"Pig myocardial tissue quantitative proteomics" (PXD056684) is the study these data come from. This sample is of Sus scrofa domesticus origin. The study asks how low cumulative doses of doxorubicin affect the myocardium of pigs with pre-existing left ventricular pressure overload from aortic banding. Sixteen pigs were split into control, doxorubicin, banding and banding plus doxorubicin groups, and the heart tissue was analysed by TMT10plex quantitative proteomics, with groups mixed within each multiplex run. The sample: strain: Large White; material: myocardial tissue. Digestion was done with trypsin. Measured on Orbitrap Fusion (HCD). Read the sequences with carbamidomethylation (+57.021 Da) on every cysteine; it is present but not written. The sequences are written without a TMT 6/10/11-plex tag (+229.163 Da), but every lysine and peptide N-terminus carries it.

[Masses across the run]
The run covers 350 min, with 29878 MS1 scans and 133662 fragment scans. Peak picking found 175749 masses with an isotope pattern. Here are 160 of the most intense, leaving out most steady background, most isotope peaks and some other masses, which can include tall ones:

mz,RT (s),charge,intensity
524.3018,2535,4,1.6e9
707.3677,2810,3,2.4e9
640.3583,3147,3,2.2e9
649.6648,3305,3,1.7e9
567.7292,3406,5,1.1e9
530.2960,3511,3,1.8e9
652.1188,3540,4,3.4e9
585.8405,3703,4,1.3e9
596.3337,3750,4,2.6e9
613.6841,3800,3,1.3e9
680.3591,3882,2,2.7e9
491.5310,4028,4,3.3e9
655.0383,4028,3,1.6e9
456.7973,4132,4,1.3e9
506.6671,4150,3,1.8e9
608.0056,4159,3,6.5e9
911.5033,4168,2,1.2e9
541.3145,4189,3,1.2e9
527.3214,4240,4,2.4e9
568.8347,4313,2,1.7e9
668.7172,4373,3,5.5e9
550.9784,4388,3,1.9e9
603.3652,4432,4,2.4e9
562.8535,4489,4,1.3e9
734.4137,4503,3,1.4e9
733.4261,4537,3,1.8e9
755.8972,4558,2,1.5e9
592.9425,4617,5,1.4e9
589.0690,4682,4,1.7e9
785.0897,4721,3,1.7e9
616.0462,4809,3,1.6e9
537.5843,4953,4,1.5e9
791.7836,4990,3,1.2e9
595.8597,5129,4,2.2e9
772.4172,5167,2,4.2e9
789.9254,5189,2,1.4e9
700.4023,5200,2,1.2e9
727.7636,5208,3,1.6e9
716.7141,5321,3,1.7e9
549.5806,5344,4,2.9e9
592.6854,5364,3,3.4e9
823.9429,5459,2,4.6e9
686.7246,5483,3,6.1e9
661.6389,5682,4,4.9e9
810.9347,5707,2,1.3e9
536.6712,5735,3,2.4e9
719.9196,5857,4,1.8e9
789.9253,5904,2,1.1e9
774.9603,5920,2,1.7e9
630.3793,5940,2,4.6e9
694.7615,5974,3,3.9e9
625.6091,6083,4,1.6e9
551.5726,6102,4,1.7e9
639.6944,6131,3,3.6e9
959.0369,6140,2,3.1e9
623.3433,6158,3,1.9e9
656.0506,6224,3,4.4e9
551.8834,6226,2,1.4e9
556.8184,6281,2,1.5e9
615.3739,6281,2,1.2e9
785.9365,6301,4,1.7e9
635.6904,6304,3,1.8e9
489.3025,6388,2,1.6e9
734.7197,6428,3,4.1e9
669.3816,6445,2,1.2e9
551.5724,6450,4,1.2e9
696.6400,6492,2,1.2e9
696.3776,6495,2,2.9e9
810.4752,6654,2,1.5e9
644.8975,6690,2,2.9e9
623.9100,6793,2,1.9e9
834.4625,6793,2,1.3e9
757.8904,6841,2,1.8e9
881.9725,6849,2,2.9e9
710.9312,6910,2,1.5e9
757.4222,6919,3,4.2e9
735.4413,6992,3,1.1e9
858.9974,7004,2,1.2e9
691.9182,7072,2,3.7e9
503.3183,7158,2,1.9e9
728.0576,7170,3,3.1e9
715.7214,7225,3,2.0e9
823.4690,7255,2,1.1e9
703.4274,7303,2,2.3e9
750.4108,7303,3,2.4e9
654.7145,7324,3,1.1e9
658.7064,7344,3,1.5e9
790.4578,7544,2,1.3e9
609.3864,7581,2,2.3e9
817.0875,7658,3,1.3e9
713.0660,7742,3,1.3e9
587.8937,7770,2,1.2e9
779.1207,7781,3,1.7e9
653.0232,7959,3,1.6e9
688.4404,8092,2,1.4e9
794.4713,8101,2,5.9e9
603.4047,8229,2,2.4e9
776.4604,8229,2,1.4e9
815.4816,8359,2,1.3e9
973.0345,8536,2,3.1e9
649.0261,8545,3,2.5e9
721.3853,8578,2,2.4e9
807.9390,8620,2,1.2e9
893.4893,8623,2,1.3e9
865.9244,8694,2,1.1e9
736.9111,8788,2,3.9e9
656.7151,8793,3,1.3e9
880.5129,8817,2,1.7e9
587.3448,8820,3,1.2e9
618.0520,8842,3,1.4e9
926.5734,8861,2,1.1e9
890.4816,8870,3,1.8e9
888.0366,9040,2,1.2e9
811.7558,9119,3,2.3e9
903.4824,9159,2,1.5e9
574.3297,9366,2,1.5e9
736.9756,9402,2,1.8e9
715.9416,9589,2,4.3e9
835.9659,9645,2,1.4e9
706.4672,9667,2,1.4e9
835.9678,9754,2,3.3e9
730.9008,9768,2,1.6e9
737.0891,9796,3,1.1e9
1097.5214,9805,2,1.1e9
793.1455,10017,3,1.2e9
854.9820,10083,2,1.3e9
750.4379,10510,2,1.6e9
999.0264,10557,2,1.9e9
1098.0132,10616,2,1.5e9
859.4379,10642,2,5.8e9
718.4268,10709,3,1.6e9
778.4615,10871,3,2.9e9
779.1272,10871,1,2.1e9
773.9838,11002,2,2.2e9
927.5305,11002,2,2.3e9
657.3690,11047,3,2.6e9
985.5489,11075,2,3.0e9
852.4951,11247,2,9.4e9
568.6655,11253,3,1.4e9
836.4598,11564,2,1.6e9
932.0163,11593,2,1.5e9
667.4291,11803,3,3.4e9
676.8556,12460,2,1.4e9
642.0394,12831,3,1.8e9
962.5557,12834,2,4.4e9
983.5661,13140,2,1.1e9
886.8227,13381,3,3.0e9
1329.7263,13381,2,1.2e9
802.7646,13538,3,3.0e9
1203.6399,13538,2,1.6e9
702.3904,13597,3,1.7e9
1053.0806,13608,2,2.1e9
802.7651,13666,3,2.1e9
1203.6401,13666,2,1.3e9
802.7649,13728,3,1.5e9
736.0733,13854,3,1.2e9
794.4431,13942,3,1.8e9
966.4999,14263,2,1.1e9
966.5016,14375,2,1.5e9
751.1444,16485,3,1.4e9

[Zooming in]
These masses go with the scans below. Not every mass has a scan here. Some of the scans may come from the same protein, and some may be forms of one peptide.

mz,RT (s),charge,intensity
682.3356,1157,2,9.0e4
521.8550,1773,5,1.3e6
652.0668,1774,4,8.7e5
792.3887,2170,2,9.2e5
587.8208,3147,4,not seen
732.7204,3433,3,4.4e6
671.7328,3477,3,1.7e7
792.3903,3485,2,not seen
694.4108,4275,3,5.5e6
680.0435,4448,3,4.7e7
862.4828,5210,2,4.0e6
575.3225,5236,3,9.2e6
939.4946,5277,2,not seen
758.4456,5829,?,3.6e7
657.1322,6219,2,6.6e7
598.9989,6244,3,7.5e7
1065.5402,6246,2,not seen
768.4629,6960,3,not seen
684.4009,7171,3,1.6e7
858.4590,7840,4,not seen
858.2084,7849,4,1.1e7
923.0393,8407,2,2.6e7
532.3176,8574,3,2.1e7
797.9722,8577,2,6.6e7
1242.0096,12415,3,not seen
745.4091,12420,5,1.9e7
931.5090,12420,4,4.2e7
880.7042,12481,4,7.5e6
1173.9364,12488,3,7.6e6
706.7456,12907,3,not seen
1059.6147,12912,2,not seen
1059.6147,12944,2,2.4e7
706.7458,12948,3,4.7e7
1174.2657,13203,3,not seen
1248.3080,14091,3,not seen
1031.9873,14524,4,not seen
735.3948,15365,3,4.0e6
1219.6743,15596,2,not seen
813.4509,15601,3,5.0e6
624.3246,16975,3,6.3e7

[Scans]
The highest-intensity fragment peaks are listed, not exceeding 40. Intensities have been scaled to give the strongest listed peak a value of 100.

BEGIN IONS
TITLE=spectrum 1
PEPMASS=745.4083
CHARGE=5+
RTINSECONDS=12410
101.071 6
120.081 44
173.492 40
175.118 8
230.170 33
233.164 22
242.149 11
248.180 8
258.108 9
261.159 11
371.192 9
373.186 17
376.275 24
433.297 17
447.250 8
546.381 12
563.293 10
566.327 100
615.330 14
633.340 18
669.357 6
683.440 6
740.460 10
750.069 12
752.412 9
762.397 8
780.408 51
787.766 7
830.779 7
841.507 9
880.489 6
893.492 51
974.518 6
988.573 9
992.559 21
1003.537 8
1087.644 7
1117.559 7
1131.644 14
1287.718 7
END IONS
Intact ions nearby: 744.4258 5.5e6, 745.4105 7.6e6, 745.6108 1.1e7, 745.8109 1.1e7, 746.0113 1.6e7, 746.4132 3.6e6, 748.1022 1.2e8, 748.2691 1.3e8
Assignments: 566.327: y8++, 780.408: b5, 893.492: b6, 120.081: imm(F), 230.170: intact tag, 233.164: internal-FL-CO, 992.559: b7, 633.340: b4, 615.330: b4-H2O, 1131.644: y8, 750.069: y16+++, 261.159: internal-FL, 242.149: internal-LQ, 563.293: y5, 752.412: a5, 258.108: internal-QE, 371.192: internal-LQE, 1003.537: y14++, 175.118: y1, 762.397: b5-H2O, 787.766: y17+++, 830.779: y18+++, 101.071: imm(Q), 669.357: y14+++
Plausible peptides:
1. QSTSFLVLQEILESEEKGDPNKPSGFR (very likely)
From: PDZ and LIM domain 1 (PDLIM1, A0A8D1IC98)

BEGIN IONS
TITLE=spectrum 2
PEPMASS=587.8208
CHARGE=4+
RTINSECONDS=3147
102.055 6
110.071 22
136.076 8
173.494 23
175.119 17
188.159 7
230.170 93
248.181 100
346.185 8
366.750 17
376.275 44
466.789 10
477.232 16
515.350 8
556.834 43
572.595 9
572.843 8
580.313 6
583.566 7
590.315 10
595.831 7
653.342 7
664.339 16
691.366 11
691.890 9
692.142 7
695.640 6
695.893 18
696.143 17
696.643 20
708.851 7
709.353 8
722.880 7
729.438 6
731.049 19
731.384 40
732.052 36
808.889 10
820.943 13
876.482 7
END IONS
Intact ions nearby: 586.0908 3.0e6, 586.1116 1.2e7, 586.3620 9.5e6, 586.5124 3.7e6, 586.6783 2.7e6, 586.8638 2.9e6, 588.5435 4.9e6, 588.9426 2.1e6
Assignments: 230.170: intact tag, 376.275: y1, 366.750: y4++, 477.232: b2, 820.943: y12-NH3++, 691.366: b4, 466.789: y6++, 808.889: b12++, 590.315: b3, 515.350: y2-NH3, 709.353: b10++ M+1, 595.831: y8++, 708.851: b10++, 722.880: y10-NH3++, 583.566: p-NH3++++, 653.342: y9++, 102.055: imm(E)
Plausible peptides:
1. SCLTPVRDEEAESLRK (near certain)
From: Protein phosphatase 1 regulatory subunit (A0A480ML49)

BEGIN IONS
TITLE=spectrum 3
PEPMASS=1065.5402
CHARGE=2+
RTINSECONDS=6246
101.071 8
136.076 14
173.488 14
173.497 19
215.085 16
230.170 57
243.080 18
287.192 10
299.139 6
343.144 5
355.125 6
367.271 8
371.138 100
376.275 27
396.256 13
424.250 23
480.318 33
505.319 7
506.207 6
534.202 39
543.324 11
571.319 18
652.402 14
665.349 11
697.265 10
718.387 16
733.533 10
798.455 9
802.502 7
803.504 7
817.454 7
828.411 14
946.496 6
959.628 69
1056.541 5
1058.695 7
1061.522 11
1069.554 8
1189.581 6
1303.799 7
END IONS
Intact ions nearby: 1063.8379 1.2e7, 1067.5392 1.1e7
Assignments: 230.170: intact tag, 376.275: y1, 424.250: b2, 571.319: b3, 718.387: b4, 136.076: imm(Y), 828.411: y4, 396.256: a2, 1061.522: b7, 665.349: y3, 543.324: a3, 287.192: b1, 101.071: imm(Q), 1069.554: y6, 817.454: b5, 505.319: y2, 1189.581: b8, 946.496: b6, 1056.541: p-H2O++
Plausible peptides:
1. GHFFVEDQIYCEK (near certain)
From: PDZ and LIM domain 1 (PDLIM1, A0A8D1IC98)

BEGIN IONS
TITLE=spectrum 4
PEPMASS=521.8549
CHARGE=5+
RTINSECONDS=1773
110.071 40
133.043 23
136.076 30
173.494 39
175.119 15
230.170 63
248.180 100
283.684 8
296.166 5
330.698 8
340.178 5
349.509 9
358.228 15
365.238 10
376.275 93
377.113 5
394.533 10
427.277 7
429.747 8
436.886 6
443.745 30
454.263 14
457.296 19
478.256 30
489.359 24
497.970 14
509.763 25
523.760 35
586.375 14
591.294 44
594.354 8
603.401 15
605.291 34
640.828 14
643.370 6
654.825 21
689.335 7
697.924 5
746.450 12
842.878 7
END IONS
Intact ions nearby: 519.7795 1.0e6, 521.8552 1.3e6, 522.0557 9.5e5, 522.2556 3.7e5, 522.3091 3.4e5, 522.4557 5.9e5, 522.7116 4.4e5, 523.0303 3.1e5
Assignments: 376.275: y1, 230.170: intact tag, 110.071: imm(H), 523.760: b6++, 605.291: b7++, 136.076: imm(Y), 443.745: b5++, 509.763: y7-H2O++, 489.359: y2, 133.043: imm(C(cam)), 654.825: b8++, 603.401: y3, 586.375: y3-NH3, 349.509: b6+++, 330.698: b3++, 842.878: b11++, 436.886: b8+++, 296.166: b5+++, 377.113: internal-CTD
Plausible peptides:
1. HRHPECYVCTDCGTNLK (near certain)
From: PDZ and LIM domain 1 (PDLIM1, A0A8D1IC98)

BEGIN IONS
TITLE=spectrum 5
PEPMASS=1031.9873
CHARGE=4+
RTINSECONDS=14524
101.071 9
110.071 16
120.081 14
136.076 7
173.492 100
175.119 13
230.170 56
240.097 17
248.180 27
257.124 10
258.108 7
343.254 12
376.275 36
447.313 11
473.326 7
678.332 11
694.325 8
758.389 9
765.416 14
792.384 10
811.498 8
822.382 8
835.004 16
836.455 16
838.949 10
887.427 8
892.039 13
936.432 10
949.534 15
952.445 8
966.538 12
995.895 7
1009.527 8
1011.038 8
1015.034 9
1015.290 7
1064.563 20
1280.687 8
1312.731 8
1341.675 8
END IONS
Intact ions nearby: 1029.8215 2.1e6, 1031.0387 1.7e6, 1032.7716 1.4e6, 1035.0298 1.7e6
Assignments: no ion series assigned
Plausible peptides: none found

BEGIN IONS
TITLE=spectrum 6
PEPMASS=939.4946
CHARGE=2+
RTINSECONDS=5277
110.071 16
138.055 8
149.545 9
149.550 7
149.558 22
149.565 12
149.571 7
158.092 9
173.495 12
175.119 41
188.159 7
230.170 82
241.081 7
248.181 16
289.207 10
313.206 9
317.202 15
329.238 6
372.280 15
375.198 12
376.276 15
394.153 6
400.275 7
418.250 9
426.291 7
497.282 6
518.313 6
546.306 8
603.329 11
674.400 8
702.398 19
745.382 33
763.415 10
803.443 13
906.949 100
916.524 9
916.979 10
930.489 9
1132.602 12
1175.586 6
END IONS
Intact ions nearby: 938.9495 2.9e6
Assignments: 230.170: intact tag, 175.119: y1, 745.382: y6, 702.398: b5, 317.202: b1, 803.443: b6, 375.198: y3, 1132.602: b9, 603.329: b4, 289.207: a1, 916.524: b7, 418.250: b2, 158.092: y1-NH3, 674.400: a5, 546.306: b3, 1175.586: y10, 518.313: a3
Plausible peptides:
1. STQGVTLTDLQEAER via the M+1 peak (near certain)
From: Protein phosphatase 1 regulatory subunit (A0A480ML49)

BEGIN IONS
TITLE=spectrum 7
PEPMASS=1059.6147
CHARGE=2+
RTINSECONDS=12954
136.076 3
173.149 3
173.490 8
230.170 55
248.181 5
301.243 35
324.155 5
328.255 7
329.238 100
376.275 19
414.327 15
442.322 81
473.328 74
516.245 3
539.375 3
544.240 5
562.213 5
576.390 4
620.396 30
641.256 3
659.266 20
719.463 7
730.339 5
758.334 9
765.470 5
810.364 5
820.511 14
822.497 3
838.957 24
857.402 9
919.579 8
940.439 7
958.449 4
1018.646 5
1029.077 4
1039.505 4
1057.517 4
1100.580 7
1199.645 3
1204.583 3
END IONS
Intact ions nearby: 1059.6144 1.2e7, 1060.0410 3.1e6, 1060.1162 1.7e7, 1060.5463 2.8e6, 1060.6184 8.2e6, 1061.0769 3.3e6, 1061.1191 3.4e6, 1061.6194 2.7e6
Assignments: 329.238: b1, 442.322: b2, 473.328: y2, 230.170: intact tag, 301.243: a1, 620.396: y3, 838.957: y13++, 659.266: internal-PPEGYD, 376.275: y1, 414.327: a2, 820.511: y5, 919.579: y6, 1100.580: b8, 719.463: y4, 765.470: b5, 562.213: internal-PEGYD, 324.155: internal-PPE, 544.240: internal-PPEGY, 1018.646: y7, 539.375: b3, 822.497: b6, 136.076: imm(Y), 1199.645: b9
Plausible peptides:
1. VIPPEGYDVVTVFPK (near certain)
From: PDZ and LIM domain 1 (PDLIM1, A0A8D1IC98)

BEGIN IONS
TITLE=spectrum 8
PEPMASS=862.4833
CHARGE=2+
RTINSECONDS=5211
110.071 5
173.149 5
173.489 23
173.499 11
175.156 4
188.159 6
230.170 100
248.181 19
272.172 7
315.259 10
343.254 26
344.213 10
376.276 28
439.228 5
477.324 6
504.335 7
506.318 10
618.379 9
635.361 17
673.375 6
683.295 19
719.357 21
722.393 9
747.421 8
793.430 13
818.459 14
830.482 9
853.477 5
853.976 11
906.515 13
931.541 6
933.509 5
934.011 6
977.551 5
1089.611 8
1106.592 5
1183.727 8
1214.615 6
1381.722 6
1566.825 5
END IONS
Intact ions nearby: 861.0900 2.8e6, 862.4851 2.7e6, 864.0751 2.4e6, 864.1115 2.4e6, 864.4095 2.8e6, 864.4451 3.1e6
Assignments: 230.170: intact tag, 376.276: y1, 343.254: b1, 635.361: b3, 818.459: y5, 793.430: b5, 906.515: b6, 853.976: p-NH3++, 315.259: a1, 506.318: b2, 618.379: y3, 722.393: b4, 747.421: y4, 1089.611: y8, 504.335: y2, 1381.722: y10, 931.541: y6, 1106.592: b8, 977.551: b7, 853.477: p-H2O++
Plausible peptides:
1. LYESALAENQK (near certain)
From: Protein phosphatase 1 regulatory subunit (A0A480ML49)

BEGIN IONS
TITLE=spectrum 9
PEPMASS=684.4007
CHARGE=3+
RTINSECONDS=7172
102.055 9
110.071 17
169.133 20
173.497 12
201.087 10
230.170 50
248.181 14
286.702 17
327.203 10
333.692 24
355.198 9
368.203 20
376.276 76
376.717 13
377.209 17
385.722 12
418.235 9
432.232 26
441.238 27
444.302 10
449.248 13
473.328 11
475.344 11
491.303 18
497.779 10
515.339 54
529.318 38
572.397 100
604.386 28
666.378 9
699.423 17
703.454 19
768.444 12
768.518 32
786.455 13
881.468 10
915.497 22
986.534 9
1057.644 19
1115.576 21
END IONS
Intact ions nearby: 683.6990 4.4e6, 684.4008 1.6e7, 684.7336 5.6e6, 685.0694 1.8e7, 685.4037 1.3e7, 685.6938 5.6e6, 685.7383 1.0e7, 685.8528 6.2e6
Assignments: 376.276: y1, 230.170: intact tag, 529.318: b3, 604.386: y3, 441.238: b6++, 432.232: b6-H2O++, 333.692: b4++, 368.203: b5-H2O++, 1057.644: y8, 703.454: y4, 491.303: y2, 377.209: b5++, 110.071: imm(H), 881.468: b6, 497.779: b7++, 666.378: b4, 355.198: internal-LPSG
Plausible peptides:
1. ALDHSQLPSGLVIDK (near certain)
From: PDZ and LIM domain 1 (PDLIM1, A0A8D1IC98)
Probably co-isolated: TLAPSSEAEVAPVPVK/3 at m/z 685.07, with 444.302: b2, 475.344: y2, 515.339: b3, 572.397: y3, 699.423: b5, 768.518: y5, 786.455: b6, 915.497: b7, 986.534: b8, 1115.576: b9

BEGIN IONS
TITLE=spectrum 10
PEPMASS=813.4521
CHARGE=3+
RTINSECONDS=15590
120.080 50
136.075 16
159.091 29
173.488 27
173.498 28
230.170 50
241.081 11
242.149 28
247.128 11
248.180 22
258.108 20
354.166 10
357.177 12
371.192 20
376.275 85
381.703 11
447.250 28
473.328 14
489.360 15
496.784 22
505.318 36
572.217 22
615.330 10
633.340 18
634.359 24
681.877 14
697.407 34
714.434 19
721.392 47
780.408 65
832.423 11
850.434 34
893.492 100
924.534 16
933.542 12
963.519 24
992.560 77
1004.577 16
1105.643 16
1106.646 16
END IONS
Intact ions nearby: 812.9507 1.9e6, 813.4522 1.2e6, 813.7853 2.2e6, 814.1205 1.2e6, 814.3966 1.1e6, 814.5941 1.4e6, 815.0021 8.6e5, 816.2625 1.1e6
Compared with scan 1, this peptide measures about 1284.67 Da lighter. The peaks in common include that scan's b4, b5, b6 and b7.
Assignments: 893.492: b6, 376.275: y1, 992.560: b7, 780.408: b5, 230.170: intact tag, 120.080: imm(F), 721.392: y4, 505.318: y2, 850.434: y5, 242.149: internal-LQ, 634.359: y3, 963.519: y6, 258.108: internal-QE, 371.192: internal-LQE, 633.340: b4, 1106.646: b8 M+1, 1105.643: b8, 832.423: y5-H2O, 615.330: b4-H2O
Plausible peptides:
1. QSTSFLVLQEILESEEK (near certain)
From: PDZ and LIM domain 1 (PDLIM1, A0A8D1IC98)

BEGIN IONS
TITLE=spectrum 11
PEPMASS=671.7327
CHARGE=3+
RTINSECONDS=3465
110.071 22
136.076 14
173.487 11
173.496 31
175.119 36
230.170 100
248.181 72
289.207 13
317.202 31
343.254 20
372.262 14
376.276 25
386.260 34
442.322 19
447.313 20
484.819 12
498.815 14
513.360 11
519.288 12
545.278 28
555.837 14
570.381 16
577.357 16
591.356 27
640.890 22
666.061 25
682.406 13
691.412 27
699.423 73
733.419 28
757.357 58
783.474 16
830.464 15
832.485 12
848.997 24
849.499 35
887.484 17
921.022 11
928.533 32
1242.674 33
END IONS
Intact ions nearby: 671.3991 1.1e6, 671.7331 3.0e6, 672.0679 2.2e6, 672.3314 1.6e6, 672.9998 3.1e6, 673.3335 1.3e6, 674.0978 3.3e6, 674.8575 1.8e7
Assignments: 230.170: intact tag, 175.119: y1, 849.499: y14++ M+1, 386.260: b3++, 1242.674: y12, 317.202: b1, 733.419: y7, 591.356: b7++, 691.412: b9++, 666.061: p-NH3+++, 848.997: y14++, 640.890: b8++, 783.474: b11++, 555.837: b6++, 498.815: b5++, 682.406: b9-H2O++, 289.207: a1, 832.485: y8, 519.288: y5
Plausible peptides:
1. SPKPQNAVTIAVSSR (near certain)
From: 5'-nucleotidase, cytosolic IA (A0A4X1VW19)

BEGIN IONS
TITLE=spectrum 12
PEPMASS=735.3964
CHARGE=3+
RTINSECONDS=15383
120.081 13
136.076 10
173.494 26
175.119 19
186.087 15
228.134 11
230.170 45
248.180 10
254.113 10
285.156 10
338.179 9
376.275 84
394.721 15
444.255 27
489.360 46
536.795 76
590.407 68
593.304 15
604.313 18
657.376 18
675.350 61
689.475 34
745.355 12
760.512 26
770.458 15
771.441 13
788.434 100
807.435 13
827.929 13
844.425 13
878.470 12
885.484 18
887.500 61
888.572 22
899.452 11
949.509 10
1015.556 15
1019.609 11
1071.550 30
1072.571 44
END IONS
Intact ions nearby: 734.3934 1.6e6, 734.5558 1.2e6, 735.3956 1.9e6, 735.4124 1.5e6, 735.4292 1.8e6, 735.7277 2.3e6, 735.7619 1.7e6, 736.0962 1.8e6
Assignments: 230.170: intact tag, 1071.550: b8, 175.119: y1, 885.484: b6, 657.376: b4, 770.458: b5, 593.304: y5, 807.435: y7, 120.081: imm(F), 878.470: y8, 949.509: y9
Plausible peptides:
1. VQEAIDEGIAAATIFSPSR (very likely)
From: 5'-nucleotidase, cytosolic IA (A0A4X1VW19)
Probably co-isolated: STGEALVQGLMGAAVTLK/3 at m/z 735.43, with 376.275: y1, 489.360: y2, 590.407: y3, 604.313: b4, 675.350: b5, 689.475: y4, 760.512: y5, 788.434: b6, 887.500: b7, 888.572: y7, 1015.556: b8, 1019.609: y8

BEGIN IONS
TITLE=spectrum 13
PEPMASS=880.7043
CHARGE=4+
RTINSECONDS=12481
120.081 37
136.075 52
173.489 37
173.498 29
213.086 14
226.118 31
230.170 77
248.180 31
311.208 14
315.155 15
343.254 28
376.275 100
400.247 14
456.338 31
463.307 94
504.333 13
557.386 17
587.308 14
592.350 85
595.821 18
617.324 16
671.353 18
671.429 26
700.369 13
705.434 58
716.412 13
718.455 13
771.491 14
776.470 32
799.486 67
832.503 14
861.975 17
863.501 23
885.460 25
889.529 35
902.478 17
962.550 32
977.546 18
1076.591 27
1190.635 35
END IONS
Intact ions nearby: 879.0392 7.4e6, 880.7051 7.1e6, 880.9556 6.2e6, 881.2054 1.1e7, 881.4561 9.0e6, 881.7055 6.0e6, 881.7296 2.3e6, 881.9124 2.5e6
Assignments: 376.275: y1, 463.307: y2, 592.350: y3, 230.170: intact tag, 799.486: b5, 705.434: y4, 136.075: imm(Y), 120.081: imm(F), 1190.635: b8, 776.470: y5, 962.550: b6, 226.118: internal-PAG, 456.338: b2, 343.254: b1, 1076.591: b7, 671.429: b4, 863.501: y6, 977.546: y7, 557.386: b3, 771.491: a5
Plausible peptides:
1. IITNQYNNPAGLYSSENISSFNSALESK (near certain)
From: PDZ and LIM domain 1 (PDLIM1, A0A8D1IC98)

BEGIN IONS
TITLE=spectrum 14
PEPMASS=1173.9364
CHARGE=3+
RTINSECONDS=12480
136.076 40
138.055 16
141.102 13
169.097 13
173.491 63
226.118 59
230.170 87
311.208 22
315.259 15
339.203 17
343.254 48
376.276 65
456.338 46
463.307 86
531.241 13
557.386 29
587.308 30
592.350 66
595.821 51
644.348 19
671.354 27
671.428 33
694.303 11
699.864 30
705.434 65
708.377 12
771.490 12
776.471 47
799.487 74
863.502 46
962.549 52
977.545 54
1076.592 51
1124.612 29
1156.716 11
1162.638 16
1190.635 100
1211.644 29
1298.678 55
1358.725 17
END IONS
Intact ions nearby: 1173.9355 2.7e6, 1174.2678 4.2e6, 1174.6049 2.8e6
The same neutral mass as scan 13, in a different charge state and at about the same time. Recurring here: scan 13's b8, y1, y2, y3, y4, y5, y6 and y7.
Assignments: 1190.635: b8, 230.170: intact tag, 463.307: y2, 799.487: b5, 592.350: y3, 376.276: y1, 705.434: y4, 226.118: internal-PAG, 1298.678: y10, 977.545: y7, 962.549: b6, 1076.592: b7, 343.254: b1, 776.471: y5, 863.502: y6, 456.338: b2, 136.076: imm(Y), 671.428: b4, 1211.644: y9, 557.386: b3, 1124.612: y8, 1358.725: b10, 339.203: internal-PAGL, 1162.638: a8, 315.259: a1, 141.102: internal-PA-CO, 169.097: internal-PA, 771.490: a5
Plausible peptides:
1. IITNQYNNPAGLYSSENISSFNSALESK (near certain)
From: PDZ and LIM domain 1 (PDLIM1, A0A8D1IC98)

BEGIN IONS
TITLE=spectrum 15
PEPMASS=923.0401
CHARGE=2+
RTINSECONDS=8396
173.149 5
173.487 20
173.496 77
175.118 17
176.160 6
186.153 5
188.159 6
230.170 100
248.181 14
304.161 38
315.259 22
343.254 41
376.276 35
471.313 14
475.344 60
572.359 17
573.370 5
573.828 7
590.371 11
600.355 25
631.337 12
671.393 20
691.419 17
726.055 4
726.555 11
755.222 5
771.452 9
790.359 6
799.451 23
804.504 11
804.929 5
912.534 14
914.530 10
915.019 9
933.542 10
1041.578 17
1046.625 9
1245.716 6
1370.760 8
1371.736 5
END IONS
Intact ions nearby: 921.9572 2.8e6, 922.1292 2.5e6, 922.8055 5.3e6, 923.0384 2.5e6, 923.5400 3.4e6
Assignments: 230.170: intact tag, 475.344: y2, 343.254: b1, 376.276: y1, 600.355: b3, 799.451: b5, 315.259: a1, 671.393: b4, 1041.578: b7, 691.419: y4, 572.359: a3, 471.313: b2, 912.534: b6, 804.504: y5, 590.371: y3, 914.530: p-NH3++, 933.542: y6, 771.452: a5, 1046.625: y7, 1245.716: y9
Plausible peptides:
1. LQEAQLELTDVK (near certain)
From: Protein phosphatase 1 regulatory subunit (A0A480ML49)

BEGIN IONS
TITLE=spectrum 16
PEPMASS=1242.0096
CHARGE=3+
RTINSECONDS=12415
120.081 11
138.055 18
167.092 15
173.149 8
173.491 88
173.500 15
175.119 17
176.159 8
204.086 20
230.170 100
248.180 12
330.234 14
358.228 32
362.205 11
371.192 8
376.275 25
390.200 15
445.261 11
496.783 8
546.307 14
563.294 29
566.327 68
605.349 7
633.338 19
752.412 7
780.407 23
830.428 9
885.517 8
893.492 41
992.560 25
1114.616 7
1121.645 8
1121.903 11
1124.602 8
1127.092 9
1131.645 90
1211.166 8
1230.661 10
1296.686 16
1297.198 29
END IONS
Assignments: 230.170: intact tag, 1131.645: y8, 566.327: y8++, 893.492: b6, 358.228: b1, 1297.198: b19++ M+1, 563.294: y5, 992.560: b7, 780.407: b5, 633.338: b4, 175.119: y1, 1296.686: b19++, 330.234: a1, 546.307: b3, 445.261: b2, 120.081: imm(F), 1230.661: b18-NH3++, 371.192: internal-LQE, 1124.602: y16++, 605.349: a4, 752.412: a5, 1114.616: y8-NH3
Plausible peptides:
1. QSTSFLVLQEILESEEKGDPNKPSGFR via the M+1 peak (very likely)
From: PDZ and LIM domain 1 (PDLIM1, A0A8D1IC98)

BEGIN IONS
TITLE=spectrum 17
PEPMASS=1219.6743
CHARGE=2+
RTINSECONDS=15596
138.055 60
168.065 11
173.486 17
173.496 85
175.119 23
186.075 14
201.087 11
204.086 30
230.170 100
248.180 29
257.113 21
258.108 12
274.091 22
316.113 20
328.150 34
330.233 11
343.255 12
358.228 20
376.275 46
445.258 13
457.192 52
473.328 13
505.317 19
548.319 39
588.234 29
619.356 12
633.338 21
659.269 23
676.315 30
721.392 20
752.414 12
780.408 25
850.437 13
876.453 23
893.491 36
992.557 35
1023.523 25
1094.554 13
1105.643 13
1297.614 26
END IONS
The same neutral mass as scan 10, in a different charge state and at about the same time. Shared peaks include scan 10's b5, b6, b7, b8, y1, y2, y4 and y5.
Assignments: 230.170: intact tag, 376.275: y1, 893.491: b6, 992.557: b7, 780.408: b5, 633.338: b4, 358.228: b1, 721.392: y4, 505.317: y2, 850.437: y5, 1105.643: b8, 445.258: b2, 752.414: a5, 330.233: a1
Plausible peptides:
1. QSTSFLVLQEILESEEK (near certain)
From: PDZ and LIM domain 1 (PDLIM1, A0A8D1IC98)

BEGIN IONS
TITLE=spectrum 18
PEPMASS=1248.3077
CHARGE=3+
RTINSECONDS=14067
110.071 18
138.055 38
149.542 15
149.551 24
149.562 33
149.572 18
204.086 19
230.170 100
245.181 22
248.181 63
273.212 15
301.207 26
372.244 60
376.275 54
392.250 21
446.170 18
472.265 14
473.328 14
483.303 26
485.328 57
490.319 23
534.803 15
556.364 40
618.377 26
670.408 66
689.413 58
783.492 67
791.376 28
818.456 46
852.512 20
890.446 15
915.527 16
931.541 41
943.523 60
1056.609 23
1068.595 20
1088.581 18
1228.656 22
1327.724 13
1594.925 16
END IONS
Assignments: 230.170: intact tag, 783.492: b6, 670.408: b5, 372.244: b2, 943.523: b7, 689.413: y4, 485.328: b3, 376.275: y1, 818.456: y5, 931.541: y6, 556.364: b4, 618.377: y3, 301.207: b1, 490.319: y2, 1056.609: b8, 1228.656: b10, 1068.595: y7, 110.071: imm(H), 446.170: internal-CIGD, 915.527: a7, 534.803: y7++, 273.212: a1, 1327.724: b11
Plausible peptides:
1. AAIANLCIGDVITAIDGENTSNMTHLEAQNK (near certain)
From: PDZ and LIM domain 1 (PDLIM1, A0A8D1IC98)

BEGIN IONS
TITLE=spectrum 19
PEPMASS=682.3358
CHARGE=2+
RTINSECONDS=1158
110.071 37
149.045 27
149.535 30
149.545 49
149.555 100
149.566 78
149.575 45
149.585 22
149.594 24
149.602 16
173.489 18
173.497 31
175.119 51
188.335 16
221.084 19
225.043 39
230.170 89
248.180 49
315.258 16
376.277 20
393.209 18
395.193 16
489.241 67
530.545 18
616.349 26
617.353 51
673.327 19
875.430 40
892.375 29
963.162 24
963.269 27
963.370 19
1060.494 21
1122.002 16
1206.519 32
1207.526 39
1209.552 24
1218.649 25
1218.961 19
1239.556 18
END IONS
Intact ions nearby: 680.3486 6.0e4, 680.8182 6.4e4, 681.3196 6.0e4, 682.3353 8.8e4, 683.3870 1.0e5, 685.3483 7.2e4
Assignments: 230.170: intact tag, 489.241: y5, 175.119: y1, 875.430: b7, 892.375: y10, 616.349: b4, 673.327: p-H2O++, 315.258: a1
Plausible peptides:
1. LESGGSDAGGER (very likely)
From: Protein phosphatase 1 regulatory subunit (A0A480ML49)

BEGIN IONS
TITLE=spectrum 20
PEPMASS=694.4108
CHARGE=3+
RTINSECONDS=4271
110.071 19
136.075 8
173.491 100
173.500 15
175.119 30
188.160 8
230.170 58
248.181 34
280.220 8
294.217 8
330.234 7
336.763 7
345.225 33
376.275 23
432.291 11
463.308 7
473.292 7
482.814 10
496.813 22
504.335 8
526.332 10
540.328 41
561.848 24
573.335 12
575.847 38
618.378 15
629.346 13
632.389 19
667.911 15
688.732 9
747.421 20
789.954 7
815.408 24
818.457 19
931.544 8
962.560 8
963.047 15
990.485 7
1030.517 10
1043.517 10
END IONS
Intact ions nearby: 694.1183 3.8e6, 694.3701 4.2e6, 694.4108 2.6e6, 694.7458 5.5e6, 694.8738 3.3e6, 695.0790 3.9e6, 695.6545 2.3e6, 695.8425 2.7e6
Relative to scan 8, the neutral mass is about 357.26 Da heavier. Shared peaks include scan 8's y1, y2, y3, y4, y5 and y6.
Assignments: 230.170: intact tag, 540.328: b5++, 575.847: b6++, 376.275: y1, 496.813: b4++, 747.421: y4, 632.389: b7++, 818.457: y5, 618.378: y3, 667.911: b8++, 432.291: b3++, 688.732: p-NH3+++, 136.075: imm(Y), 504.335: y2, 931.544: y6, 294.217: b1++
Plausible peptides:
1. KLYESALAENQK (near certain)
From: Protein phosphatase 1 regulatory subunit (A0A480ML49)

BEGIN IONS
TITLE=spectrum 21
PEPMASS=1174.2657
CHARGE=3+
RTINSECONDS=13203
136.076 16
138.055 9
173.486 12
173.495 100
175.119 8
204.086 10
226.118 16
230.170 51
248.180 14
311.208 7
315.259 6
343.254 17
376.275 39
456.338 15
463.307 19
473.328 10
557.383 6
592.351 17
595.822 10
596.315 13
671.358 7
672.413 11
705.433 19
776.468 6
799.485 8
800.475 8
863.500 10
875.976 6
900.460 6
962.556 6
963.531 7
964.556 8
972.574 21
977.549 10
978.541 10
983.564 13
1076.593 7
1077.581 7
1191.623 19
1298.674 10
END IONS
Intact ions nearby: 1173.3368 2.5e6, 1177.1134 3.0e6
Against scan 13, the neutral mass is about 0.99 Da heavier. The peaks in common include that scan's b3, y1, y2, y3, y4, y5, y6 and y7. Moved by the same mass: scan 13's b4 to 672.413, b5 to 800.475, b6 to 963.531, b7 to 1077.581, b8 to 1191.623.
Assignments: 230.170: intact tag, 376.275: y1, 705.433: y4, 1191.623: b8, 463.307: y2, 592.351: y3, 343.254: b1, 136.076: imm(Y), 226.118: internal-PAG, 456.338: b2, 672.413: b4, 1298.674: y10, 977.549: y7, 863.500: y6, 800.475: b5, 1077.581: b7, 963.531: b6, 557.383: b3, 315.259: a1, 776.468: y5
Plausible peptides:
1. IITN(deam)QYNNPAGLYSSENISSFNSALESK (very likely)
2. IITNQYNN(deam)PAGLYSSENISSFNSALESK (long shot)
Localization is not certain.
From: PDZ and LIM domain 1 (PDLIM1, A0A8D1IC98)

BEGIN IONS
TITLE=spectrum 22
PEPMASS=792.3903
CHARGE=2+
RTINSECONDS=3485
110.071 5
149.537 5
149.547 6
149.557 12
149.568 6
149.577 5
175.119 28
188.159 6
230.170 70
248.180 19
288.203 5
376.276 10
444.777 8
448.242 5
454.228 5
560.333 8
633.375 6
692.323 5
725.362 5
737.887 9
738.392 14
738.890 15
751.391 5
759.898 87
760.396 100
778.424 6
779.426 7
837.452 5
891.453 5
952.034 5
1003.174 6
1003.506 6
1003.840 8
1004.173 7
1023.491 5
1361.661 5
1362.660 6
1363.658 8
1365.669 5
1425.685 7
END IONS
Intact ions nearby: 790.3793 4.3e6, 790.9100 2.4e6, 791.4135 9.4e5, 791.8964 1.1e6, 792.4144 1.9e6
Assignments: 230.170: intact tag, 175.119: y1
Plausible peptides:
1. GCTDNM(ox)TLTVAR (toss-up)
2. FTMRGCGPCLR (long shot)
The fragments do not clearly separate these candidates.
From: PDZ and LIM domain 1 (PDLIM1, A0A8D1IC98), if the peptide is right

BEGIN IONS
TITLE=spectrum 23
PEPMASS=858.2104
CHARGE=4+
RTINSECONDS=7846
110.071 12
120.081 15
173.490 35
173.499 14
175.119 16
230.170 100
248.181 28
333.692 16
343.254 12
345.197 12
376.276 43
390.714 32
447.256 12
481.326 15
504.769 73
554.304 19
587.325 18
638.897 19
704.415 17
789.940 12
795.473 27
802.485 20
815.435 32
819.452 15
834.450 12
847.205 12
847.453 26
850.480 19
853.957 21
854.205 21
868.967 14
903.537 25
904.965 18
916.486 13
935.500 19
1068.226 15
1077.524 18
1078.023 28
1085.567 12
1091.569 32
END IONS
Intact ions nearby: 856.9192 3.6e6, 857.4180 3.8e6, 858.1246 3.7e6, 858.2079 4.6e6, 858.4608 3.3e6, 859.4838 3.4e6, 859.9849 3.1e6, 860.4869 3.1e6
Assignments: 230.170: intact tag, 376.276: y1, 1078.023: b15++ M+1, 847.453: b11++, 853.957: p-NH3++++, 854.205: p-NH3++++ M+1, 638.897: y7++, 904.965: b12++, 1077.524: b15++, 481.326: y4++, 120.081: imm(F), 819.452: b6, 868.967: y11++, 789.940: b10++
Plausible peptides:
1. GTGINFWTKDDDETDVSEEVKK (very likely)
From: Protein phosphatase 1 regulatory subunit (A0A480ML49)

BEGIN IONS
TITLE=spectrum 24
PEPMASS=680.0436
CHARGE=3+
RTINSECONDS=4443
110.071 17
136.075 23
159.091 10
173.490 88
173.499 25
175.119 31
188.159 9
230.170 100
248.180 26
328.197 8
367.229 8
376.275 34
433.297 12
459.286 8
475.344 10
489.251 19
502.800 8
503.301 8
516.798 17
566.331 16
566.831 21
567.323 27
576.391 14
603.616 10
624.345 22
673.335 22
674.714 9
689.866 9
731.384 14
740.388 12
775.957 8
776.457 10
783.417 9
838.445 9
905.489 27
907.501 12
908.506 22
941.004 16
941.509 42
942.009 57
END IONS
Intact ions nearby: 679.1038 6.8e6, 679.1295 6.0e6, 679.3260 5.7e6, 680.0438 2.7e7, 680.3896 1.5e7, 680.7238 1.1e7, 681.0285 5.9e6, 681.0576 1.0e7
Assignments: 230.170: intact tag, 175.119: y1, 905.489: y8, 567.323: b6++, 624.345: b7++, 731.384: b9-H2O++, 740.388: b9++, 689.866: b8++, 838.445: b11-H2O++, 328.197: y3-NH3, 459.286: b4++
Plausible peptides:
1. IKGCTDNMTLTVAR (very likely)
From: PDZ and LIM domain 1 (PDLIM1, A0A8D1IC98)

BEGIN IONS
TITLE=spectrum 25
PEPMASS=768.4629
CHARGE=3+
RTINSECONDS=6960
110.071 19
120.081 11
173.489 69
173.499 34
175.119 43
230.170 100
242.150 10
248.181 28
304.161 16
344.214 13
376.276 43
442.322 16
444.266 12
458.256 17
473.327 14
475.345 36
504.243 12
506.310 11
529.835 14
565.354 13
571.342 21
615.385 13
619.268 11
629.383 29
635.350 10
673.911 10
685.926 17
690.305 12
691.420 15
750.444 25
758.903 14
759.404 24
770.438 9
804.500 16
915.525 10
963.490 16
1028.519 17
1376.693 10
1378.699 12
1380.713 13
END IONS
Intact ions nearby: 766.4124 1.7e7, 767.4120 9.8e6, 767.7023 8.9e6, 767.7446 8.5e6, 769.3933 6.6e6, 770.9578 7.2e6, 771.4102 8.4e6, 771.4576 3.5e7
Against scan 15, this peptide measures about 458.30 Da heavier. Shared peaks include scan 15's y1, y2, y4 and y5.
Assignments: 230.170: intact tag, 376.276: y1, 475.345: y2, 629.383: b7++, 750.444: b9++, 685.926: b8++, 804.500: y5, 691.420: y4, 529.835: b5++, 565.354: b6++
Plausible peptides:
1. TKLQEAQLELTDVK (near certain)
From: Protein phosphatase 1 regulatory subunit (A0A480ML49)
Probably co-isolated: NNLAGAEELFAR/2 at m/z 767.41, with 175.119: y1, 458.256: b2, 506.310: y4, 571.342: b3, 635.350: y5, 770.438: b6, 963.490: y9, 1028.519: b8

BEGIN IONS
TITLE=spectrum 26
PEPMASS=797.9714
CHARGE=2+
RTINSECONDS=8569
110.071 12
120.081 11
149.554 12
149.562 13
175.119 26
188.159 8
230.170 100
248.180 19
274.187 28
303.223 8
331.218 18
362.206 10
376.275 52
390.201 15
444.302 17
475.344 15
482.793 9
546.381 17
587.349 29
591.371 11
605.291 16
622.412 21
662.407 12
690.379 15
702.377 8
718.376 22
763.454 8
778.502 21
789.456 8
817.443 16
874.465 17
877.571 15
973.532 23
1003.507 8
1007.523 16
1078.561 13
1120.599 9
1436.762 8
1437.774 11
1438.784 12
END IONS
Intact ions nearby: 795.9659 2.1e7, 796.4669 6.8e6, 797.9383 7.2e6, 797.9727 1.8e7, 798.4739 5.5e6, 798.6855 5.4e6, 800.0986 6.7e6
Assignments: 230.170: intact tag, 376.275: y1, 973.532: b8, 718.376: b5, 778.502: y5, 622.412: y3, 874.465: b7, 605.291: b4, 817.443: b6, 690.379: a5, 390.201: b1, 475.344: y2, 877.571: y6, 120.081: imm(F), 362.206: a1, 1120.599: b9, 789.456: p-NH3++
Plausible peptides:
1. CGTGIVGVFVK (near certain)
From: PDZ and LIM domain 1 (PDLIM1, A0A8D1IC98)

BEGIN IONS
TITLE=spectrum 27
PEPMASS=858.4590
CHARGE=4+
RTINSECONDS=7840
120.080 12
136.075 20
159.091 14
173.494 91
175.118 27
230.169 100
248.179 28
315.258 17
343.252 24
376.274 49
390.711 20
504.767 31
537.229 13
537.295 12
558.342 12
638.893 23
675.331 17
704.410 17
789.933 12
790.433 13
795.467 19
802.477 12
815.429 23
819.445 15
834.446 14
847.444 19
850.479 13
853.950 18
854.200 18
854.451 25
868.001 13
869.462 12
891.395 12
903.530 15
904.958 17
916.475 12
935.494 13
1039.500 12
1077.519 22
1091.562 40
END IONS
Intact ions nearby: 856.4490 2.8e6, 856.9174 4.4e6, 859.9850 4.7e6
Assignments: 230.169: intact tag, 376.274: y1, 854.451: p-NH3++++ M+2, 638.893: y7++, 1077.519: b15++, 847.444: b11++, 853.950: p-NH3++++, 854.200: p-NH3++++ M+1, 904.958: b12++, 819.445: b6, 159.091: imm(W), 790.433: b10++ M+1, 558.342: b4, 789.933: b10++, 120.080: imm(F)
Plausible peptides:
1. GTGINFWTKDDDETDVSEEVKK via the M+1 peak (very likely)
From: Protein phosphatase 1 regulatory subunit (A0A480ML49)

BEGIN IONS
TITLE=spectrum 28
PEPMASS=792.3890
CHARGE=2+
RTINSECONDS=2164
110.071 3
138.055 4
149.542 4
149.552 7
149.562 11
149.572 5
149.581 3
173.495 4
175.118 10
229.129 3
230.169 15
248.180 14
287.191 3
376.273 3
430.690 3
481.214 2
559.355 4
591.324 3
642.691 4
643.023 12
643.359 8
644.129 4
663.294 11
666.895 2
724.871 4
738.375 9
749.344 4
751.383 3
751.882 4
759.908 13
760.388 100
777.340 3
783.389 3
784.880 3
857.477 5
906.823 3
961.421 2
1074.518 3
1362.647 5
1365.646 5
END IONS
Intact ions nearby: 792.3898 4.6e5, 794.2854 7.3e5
Assignments: 760.388: p-CH4SO++, 230.169: intact tag, 663.294: b4, 175.118: y1, 857.477: y8-CH4SO, 559.355: y5, 749.344: a5, 287.191: b1, 777.340: b5, 229.129: y2-NH3, 783.389: p-H2O++, 961.421: b7-CH4SO
Plausible peptides:
1. GCTDNM(ox)TLTVAR (very likely)
From: PDZ and LIM domain 1 (PDLIM1, A0A8D1IC98)

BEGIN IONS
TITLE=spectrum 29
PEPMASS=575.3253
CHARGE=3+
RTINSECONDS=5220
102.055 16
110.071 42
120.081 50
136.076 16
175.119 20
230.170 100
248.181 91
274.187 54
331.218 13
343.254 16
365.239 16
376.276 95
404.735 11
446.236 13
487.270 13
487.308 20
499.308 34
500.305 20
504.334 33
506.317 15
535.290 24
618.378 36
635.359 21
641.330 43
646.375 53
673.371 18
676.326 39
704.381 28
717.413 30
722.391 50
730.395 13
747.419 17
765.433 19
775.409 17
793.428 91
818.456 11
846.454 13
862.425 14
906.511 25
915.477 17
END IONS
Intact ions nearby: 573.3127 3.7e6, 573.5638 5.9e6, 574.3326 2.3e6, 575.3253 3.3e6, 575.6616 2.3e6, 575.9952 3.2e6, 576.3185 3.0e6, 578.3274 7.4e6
Same neutral mass as scan 8, at another charge and at about the same time. The peaks in common include scan 8's b4, b5, b6, y1, y2, y3, y4 and y5.
Assignments: 230.170: intact tag, 376.276: y1, 793.428: b5, 722.391: b4, 618.378: y3, 504.334: y2, 704.381: b4-H2O, 906.511: b6, 635.359: b3, 487.308: y2-NH3, 765.433: a5, 747.419: y4, 343.254: b1, 102.055: imm(E), 136.076: imm(Y), 506.317: b2, 730.395: y4-NH3, 818.456: y5
Plausible peptides:
1. LYESALAENQK (near certain)
From: Protein phosphatase 1 regulatory subunit (A0A480ML49)

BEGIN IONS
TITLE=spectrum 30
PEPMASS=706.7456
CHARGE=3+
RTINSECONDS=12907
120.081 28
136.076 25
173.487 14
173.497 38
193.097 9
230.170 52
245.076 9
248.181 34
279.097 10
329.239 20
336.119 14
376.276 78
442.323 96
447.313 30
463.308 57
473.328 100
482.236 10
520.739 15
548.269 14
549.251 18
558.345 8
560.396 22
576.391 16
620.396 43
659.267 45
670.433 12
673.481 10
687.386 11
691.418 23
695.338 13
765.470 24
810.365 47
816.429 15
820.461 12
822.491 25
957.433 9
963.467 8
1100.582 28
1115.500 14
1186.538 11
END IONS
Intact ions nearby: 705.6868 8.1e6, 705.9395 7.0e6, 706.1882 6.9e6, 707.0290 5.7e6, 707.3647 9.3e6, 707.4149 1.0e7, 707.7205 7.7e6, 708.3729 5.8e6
The same neutral mass as scan 7, at another charge. The peaks in common include scan 7's b1, b2, b5, b6, b8, y1, y2 and y3.
Assignments: 473.328: y2, 442.323: b2, 376.276: y1, 230.170: intact tag, 659.267: internal-PPEGYD, 620.396: y3, 1100.582: b8, 120.081: imm(F), 136.076: imm(Y), 822.491: b6, 765.470: b5, 329.239: b1, 336.119: internal-GYD, 279.097: internal-YD
Plausible peptides:
1. VIPPEGYDVVTVFPK (near certain)
From: PDZ and LIM domain 1 (PDLIM1, A0A8D1IC98)
Probably co-isolated: TCGFDFTGALEDISK/3 at m/z 707.03, with 463.308: y2, 548.269: b3, 576.391: y3, 691.418: y4, 695.338: b4, 810.365: b5, 820.461: y5, 957.433: b6, 1115.500: b8, 1186.538: b9

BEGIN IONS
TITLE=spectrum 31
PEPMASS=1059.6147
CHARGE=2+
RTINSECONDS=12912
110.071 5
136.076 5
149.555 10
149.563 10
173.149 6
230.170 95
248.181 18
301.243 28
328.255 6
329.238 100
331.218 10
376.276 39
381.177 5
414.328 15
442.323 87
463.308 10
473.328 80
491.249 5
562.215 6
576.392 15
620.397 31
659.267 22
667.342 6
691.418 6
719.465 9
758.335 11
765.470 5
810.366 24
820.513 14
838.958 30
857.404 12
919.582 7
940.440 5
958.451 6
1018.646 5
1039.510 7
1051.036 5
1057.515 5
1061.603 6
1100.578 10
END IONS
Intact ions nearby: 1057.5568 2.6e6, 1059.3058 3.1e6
Same precursor as scan 7. The peaks in common include that scan's y1, y2, y3, y4, y5, y6, y7 and y13++.
Assignments: 329.238: b1, 230.170: intact tag, 442.323: b2, 473.328: y2, 376.276: y1, 620.397: y3, 838.958: y13++, 301.243: a1, 659.267: internal-PPEGYD, 414.328: a2, 820.513: y5, 1100.578: b8, 719.465: y4, 919.582: y6, 562.215: internal-PEGYD, 381.177: internal-PPEG, 765.470: b5, 136.076: imm(Y), 1018.646: y7
Plausible peptides:
1. VIPPEGYDVVTVFPK (near certain)
From: PDZ and LIM domain 1 (PDLIM1, A0A8D1IC98)
Probably co-isolated: TCGFDFTGALEDISK/2 at m/z 1060.04, with 463.308: y2, 491.249: b2, 576.392: y3, 691.418: y4, 810.366: b5, 1061.603: y8

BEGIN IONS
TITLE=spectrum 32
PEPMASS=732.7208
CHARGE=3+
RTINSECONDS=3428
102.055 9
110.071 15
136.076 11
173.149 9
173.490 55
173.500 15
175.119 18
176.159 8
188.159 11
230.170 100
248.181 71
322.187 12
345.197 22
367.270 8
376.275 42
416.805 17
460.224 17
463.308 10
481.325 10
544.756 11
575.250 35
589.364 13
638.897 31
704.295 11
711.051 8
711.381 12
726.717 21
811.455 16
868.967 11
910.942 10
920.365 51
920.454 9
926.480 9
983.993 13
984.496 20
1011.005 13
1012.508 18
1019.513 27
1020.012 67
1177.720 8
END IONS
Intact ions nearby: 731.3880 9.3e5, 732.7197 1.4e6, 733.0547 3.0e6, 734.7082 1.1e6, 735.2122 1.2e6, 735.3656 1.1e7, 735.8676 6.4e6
Against scan 23, this peptide measures about 1233.67 Da lighter. Shared peaks include scan 23's y1, y4++, y7++ and y11++.
Assignments: 230.170: intact tag, 920.365: b6, 376.275: y1, 575.250: b3, 638.897: y7++, 345.197: b1, 726.717: p-H2O+++, 416.805: y3++, 460.224: b2, 811.455: y10++, 589.364: y6++, 704.295: b4, 868.967: y11++, 481.325: y4++, 910.942: b12++, 102.055: imm(E), 926.480: y12++, 367.270: y2++, 1177.720: y6
Plausible peptides:
1. DDDETDVSEEVKK (near certain)
From: Protein phosphatase 1 regulatory subunit (A0A480ML49)

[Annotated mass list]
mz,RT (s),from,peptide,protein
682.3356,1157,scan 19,LESGGSDAGGER,Protein phosphatase 1 regulatory subunit (A0A480ML49)
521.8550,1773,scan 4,HRHPECYVCTDCGTNLK,PDLIM1
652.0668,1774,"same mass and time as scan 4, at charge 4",HRHPECYVCTDCGTNLK,PDLIM1
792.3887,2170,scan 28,GCTDNM(ox)TLTVAR,PDLIM1
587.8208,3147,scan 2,SCLTPVRDEEAESLRK,Protein phosphatase 1 regulatory subunit (A0A480ML49)
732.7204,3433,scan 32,DDDETDVSEEVKK,Protein phosphatase 1 regulatory subunit (A0A480ML49)
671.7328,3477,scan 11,SPKPQNAVTIAVSSR,"5'-nucleotidase, cytosolic IA (A0A4X1VW19)"
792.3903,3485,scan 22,GCTDNM(ox)TLTVAR (uncertain),"PDLIM1, if the peptide is right"
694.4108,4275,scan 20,KLYESALAENQK,Protein phosphatase 1 regulatory subunit (A0A480ML49)
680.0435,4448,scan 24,IKGCTDNMTLTVAR,PDLIM1
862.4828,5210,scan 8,LYESALAENQK,Protein phosphatase 1 regulatory subunit (A0A480ML49)
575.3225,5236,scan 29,LYESALAENQK,Protein phosphatase 1 regulatory subunit (A0A480ML49)
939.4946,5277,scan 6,STQGVTLTDLQEAER via the M+1 peak,Protein phosphatase 1 regulatory subunit (A0A480ML49)
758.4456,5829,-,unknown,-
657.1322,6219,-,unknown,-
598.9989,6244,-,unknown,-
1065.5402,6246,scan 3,GHFFVEDQIYCEK,PDLIM1
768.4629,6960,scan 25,TKLQEAQLELTDVK,Protein phosphatase 1 regulatory subunit (A0A480ML49)
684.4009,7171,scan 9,ALDHSQLPSGLVIDK,PDLIM1
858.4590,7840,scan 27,GTGINFWTKDDDETDVSEEVKK via the M+1 peak,Protein phosphatase 1 regulatory subunit (A0A480ML49)
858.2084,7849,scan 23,GTGINFWTKDDDETDVSEEVKK,Protein phosphatase 1 regulatory subunit (A0A480ML49)
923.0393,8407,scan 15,LQEAQLELTDVK,Protein phosphatase 1 regulatory subunit (A0A480ML49)
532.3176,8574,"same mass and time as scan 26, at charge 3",CGTGIVGVFVK,PDLIM1
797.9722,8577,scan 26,CGTGIVGVFVK,PDLIM1
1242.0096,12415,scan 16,QSTSFLVLQEILESEEKGDPNKPSGFR via the M+1 peak,PDLIM1
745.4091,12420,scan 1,QSTSFLVLQEILESEEKGDPNKPSGFR,PDLIM1
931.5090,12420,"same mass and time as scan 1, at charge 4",QSTSFLVLQEILESEEKGDPNKPSGFR,PDLIM1
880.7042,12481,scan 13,IITNQYNNPAGLYSSENISSFNSALESK,PDLIM1
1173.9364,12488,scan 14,IITNQYNNPAGLYSSENISSFNSALESK,PDLIM1
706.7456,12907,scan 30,VIPPEGYDVVTVFPK,PDLIM1
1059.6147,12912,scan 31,VIPPEGYDVVTVFPK,PDLIM1
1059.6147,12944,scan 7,VIPPEGYDVVTVFPK,PDLIM1
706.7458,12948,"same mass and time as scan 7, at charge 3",VIPPEGYDVVTVFPK,PDLIM1
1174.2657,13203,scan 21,IITN(deam)QYNNPAGLYSSENISSFNSALESK (site uncertain),PDLIM1
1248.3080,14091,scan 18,AAIANLCIGDVITAIDGENTSNMTHLEAQNK,PDLIM1
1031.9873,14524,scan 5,unknown,-
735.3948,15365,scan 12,VQEAIDEGIAAATIFSPSR,"5'-nucleotidase, cytosolic IA (A0A4X1VW19)"
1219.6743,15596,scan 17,QSTSFLVLQEILESEEK,PDLIM1
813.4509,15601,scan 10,QSTSFLVLQEILESEEK,PDLIM1
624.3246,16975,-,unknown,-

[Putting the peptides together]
- Scans 1, 3, 4, 7, 9, 10, 13, 14, 16, 17, 18, 21, 24, 26, 28, 30 and 31: 11 peptides of PDZ and LIM domain 1 (PDLIM1, A0A8D1IC98). These scans cover residues 210-254, 310-337, 349-363, 383-409, 434-444, 449-465, 468-480 and 486-500 of its 500 residues. Scan 22 may belong here too.
- Scans 2, 6, 8, 15, 19, 20, 23, 25, 27, 29 and 32: 9 peptides of Protein phosphatase 1 regulatory subunit (A0A480ML49). These scans cover residues 629-644, 656-670, 817-838, 847-858, 887-898 and 901-914 of its 1000 residues.
- Scans 11 and 12: 2 peptides of 5'-nucleotidase, cytosolic IA (A0A4X1VW19). These scans cover residues 220-234 and 354-372 of its 543 residues.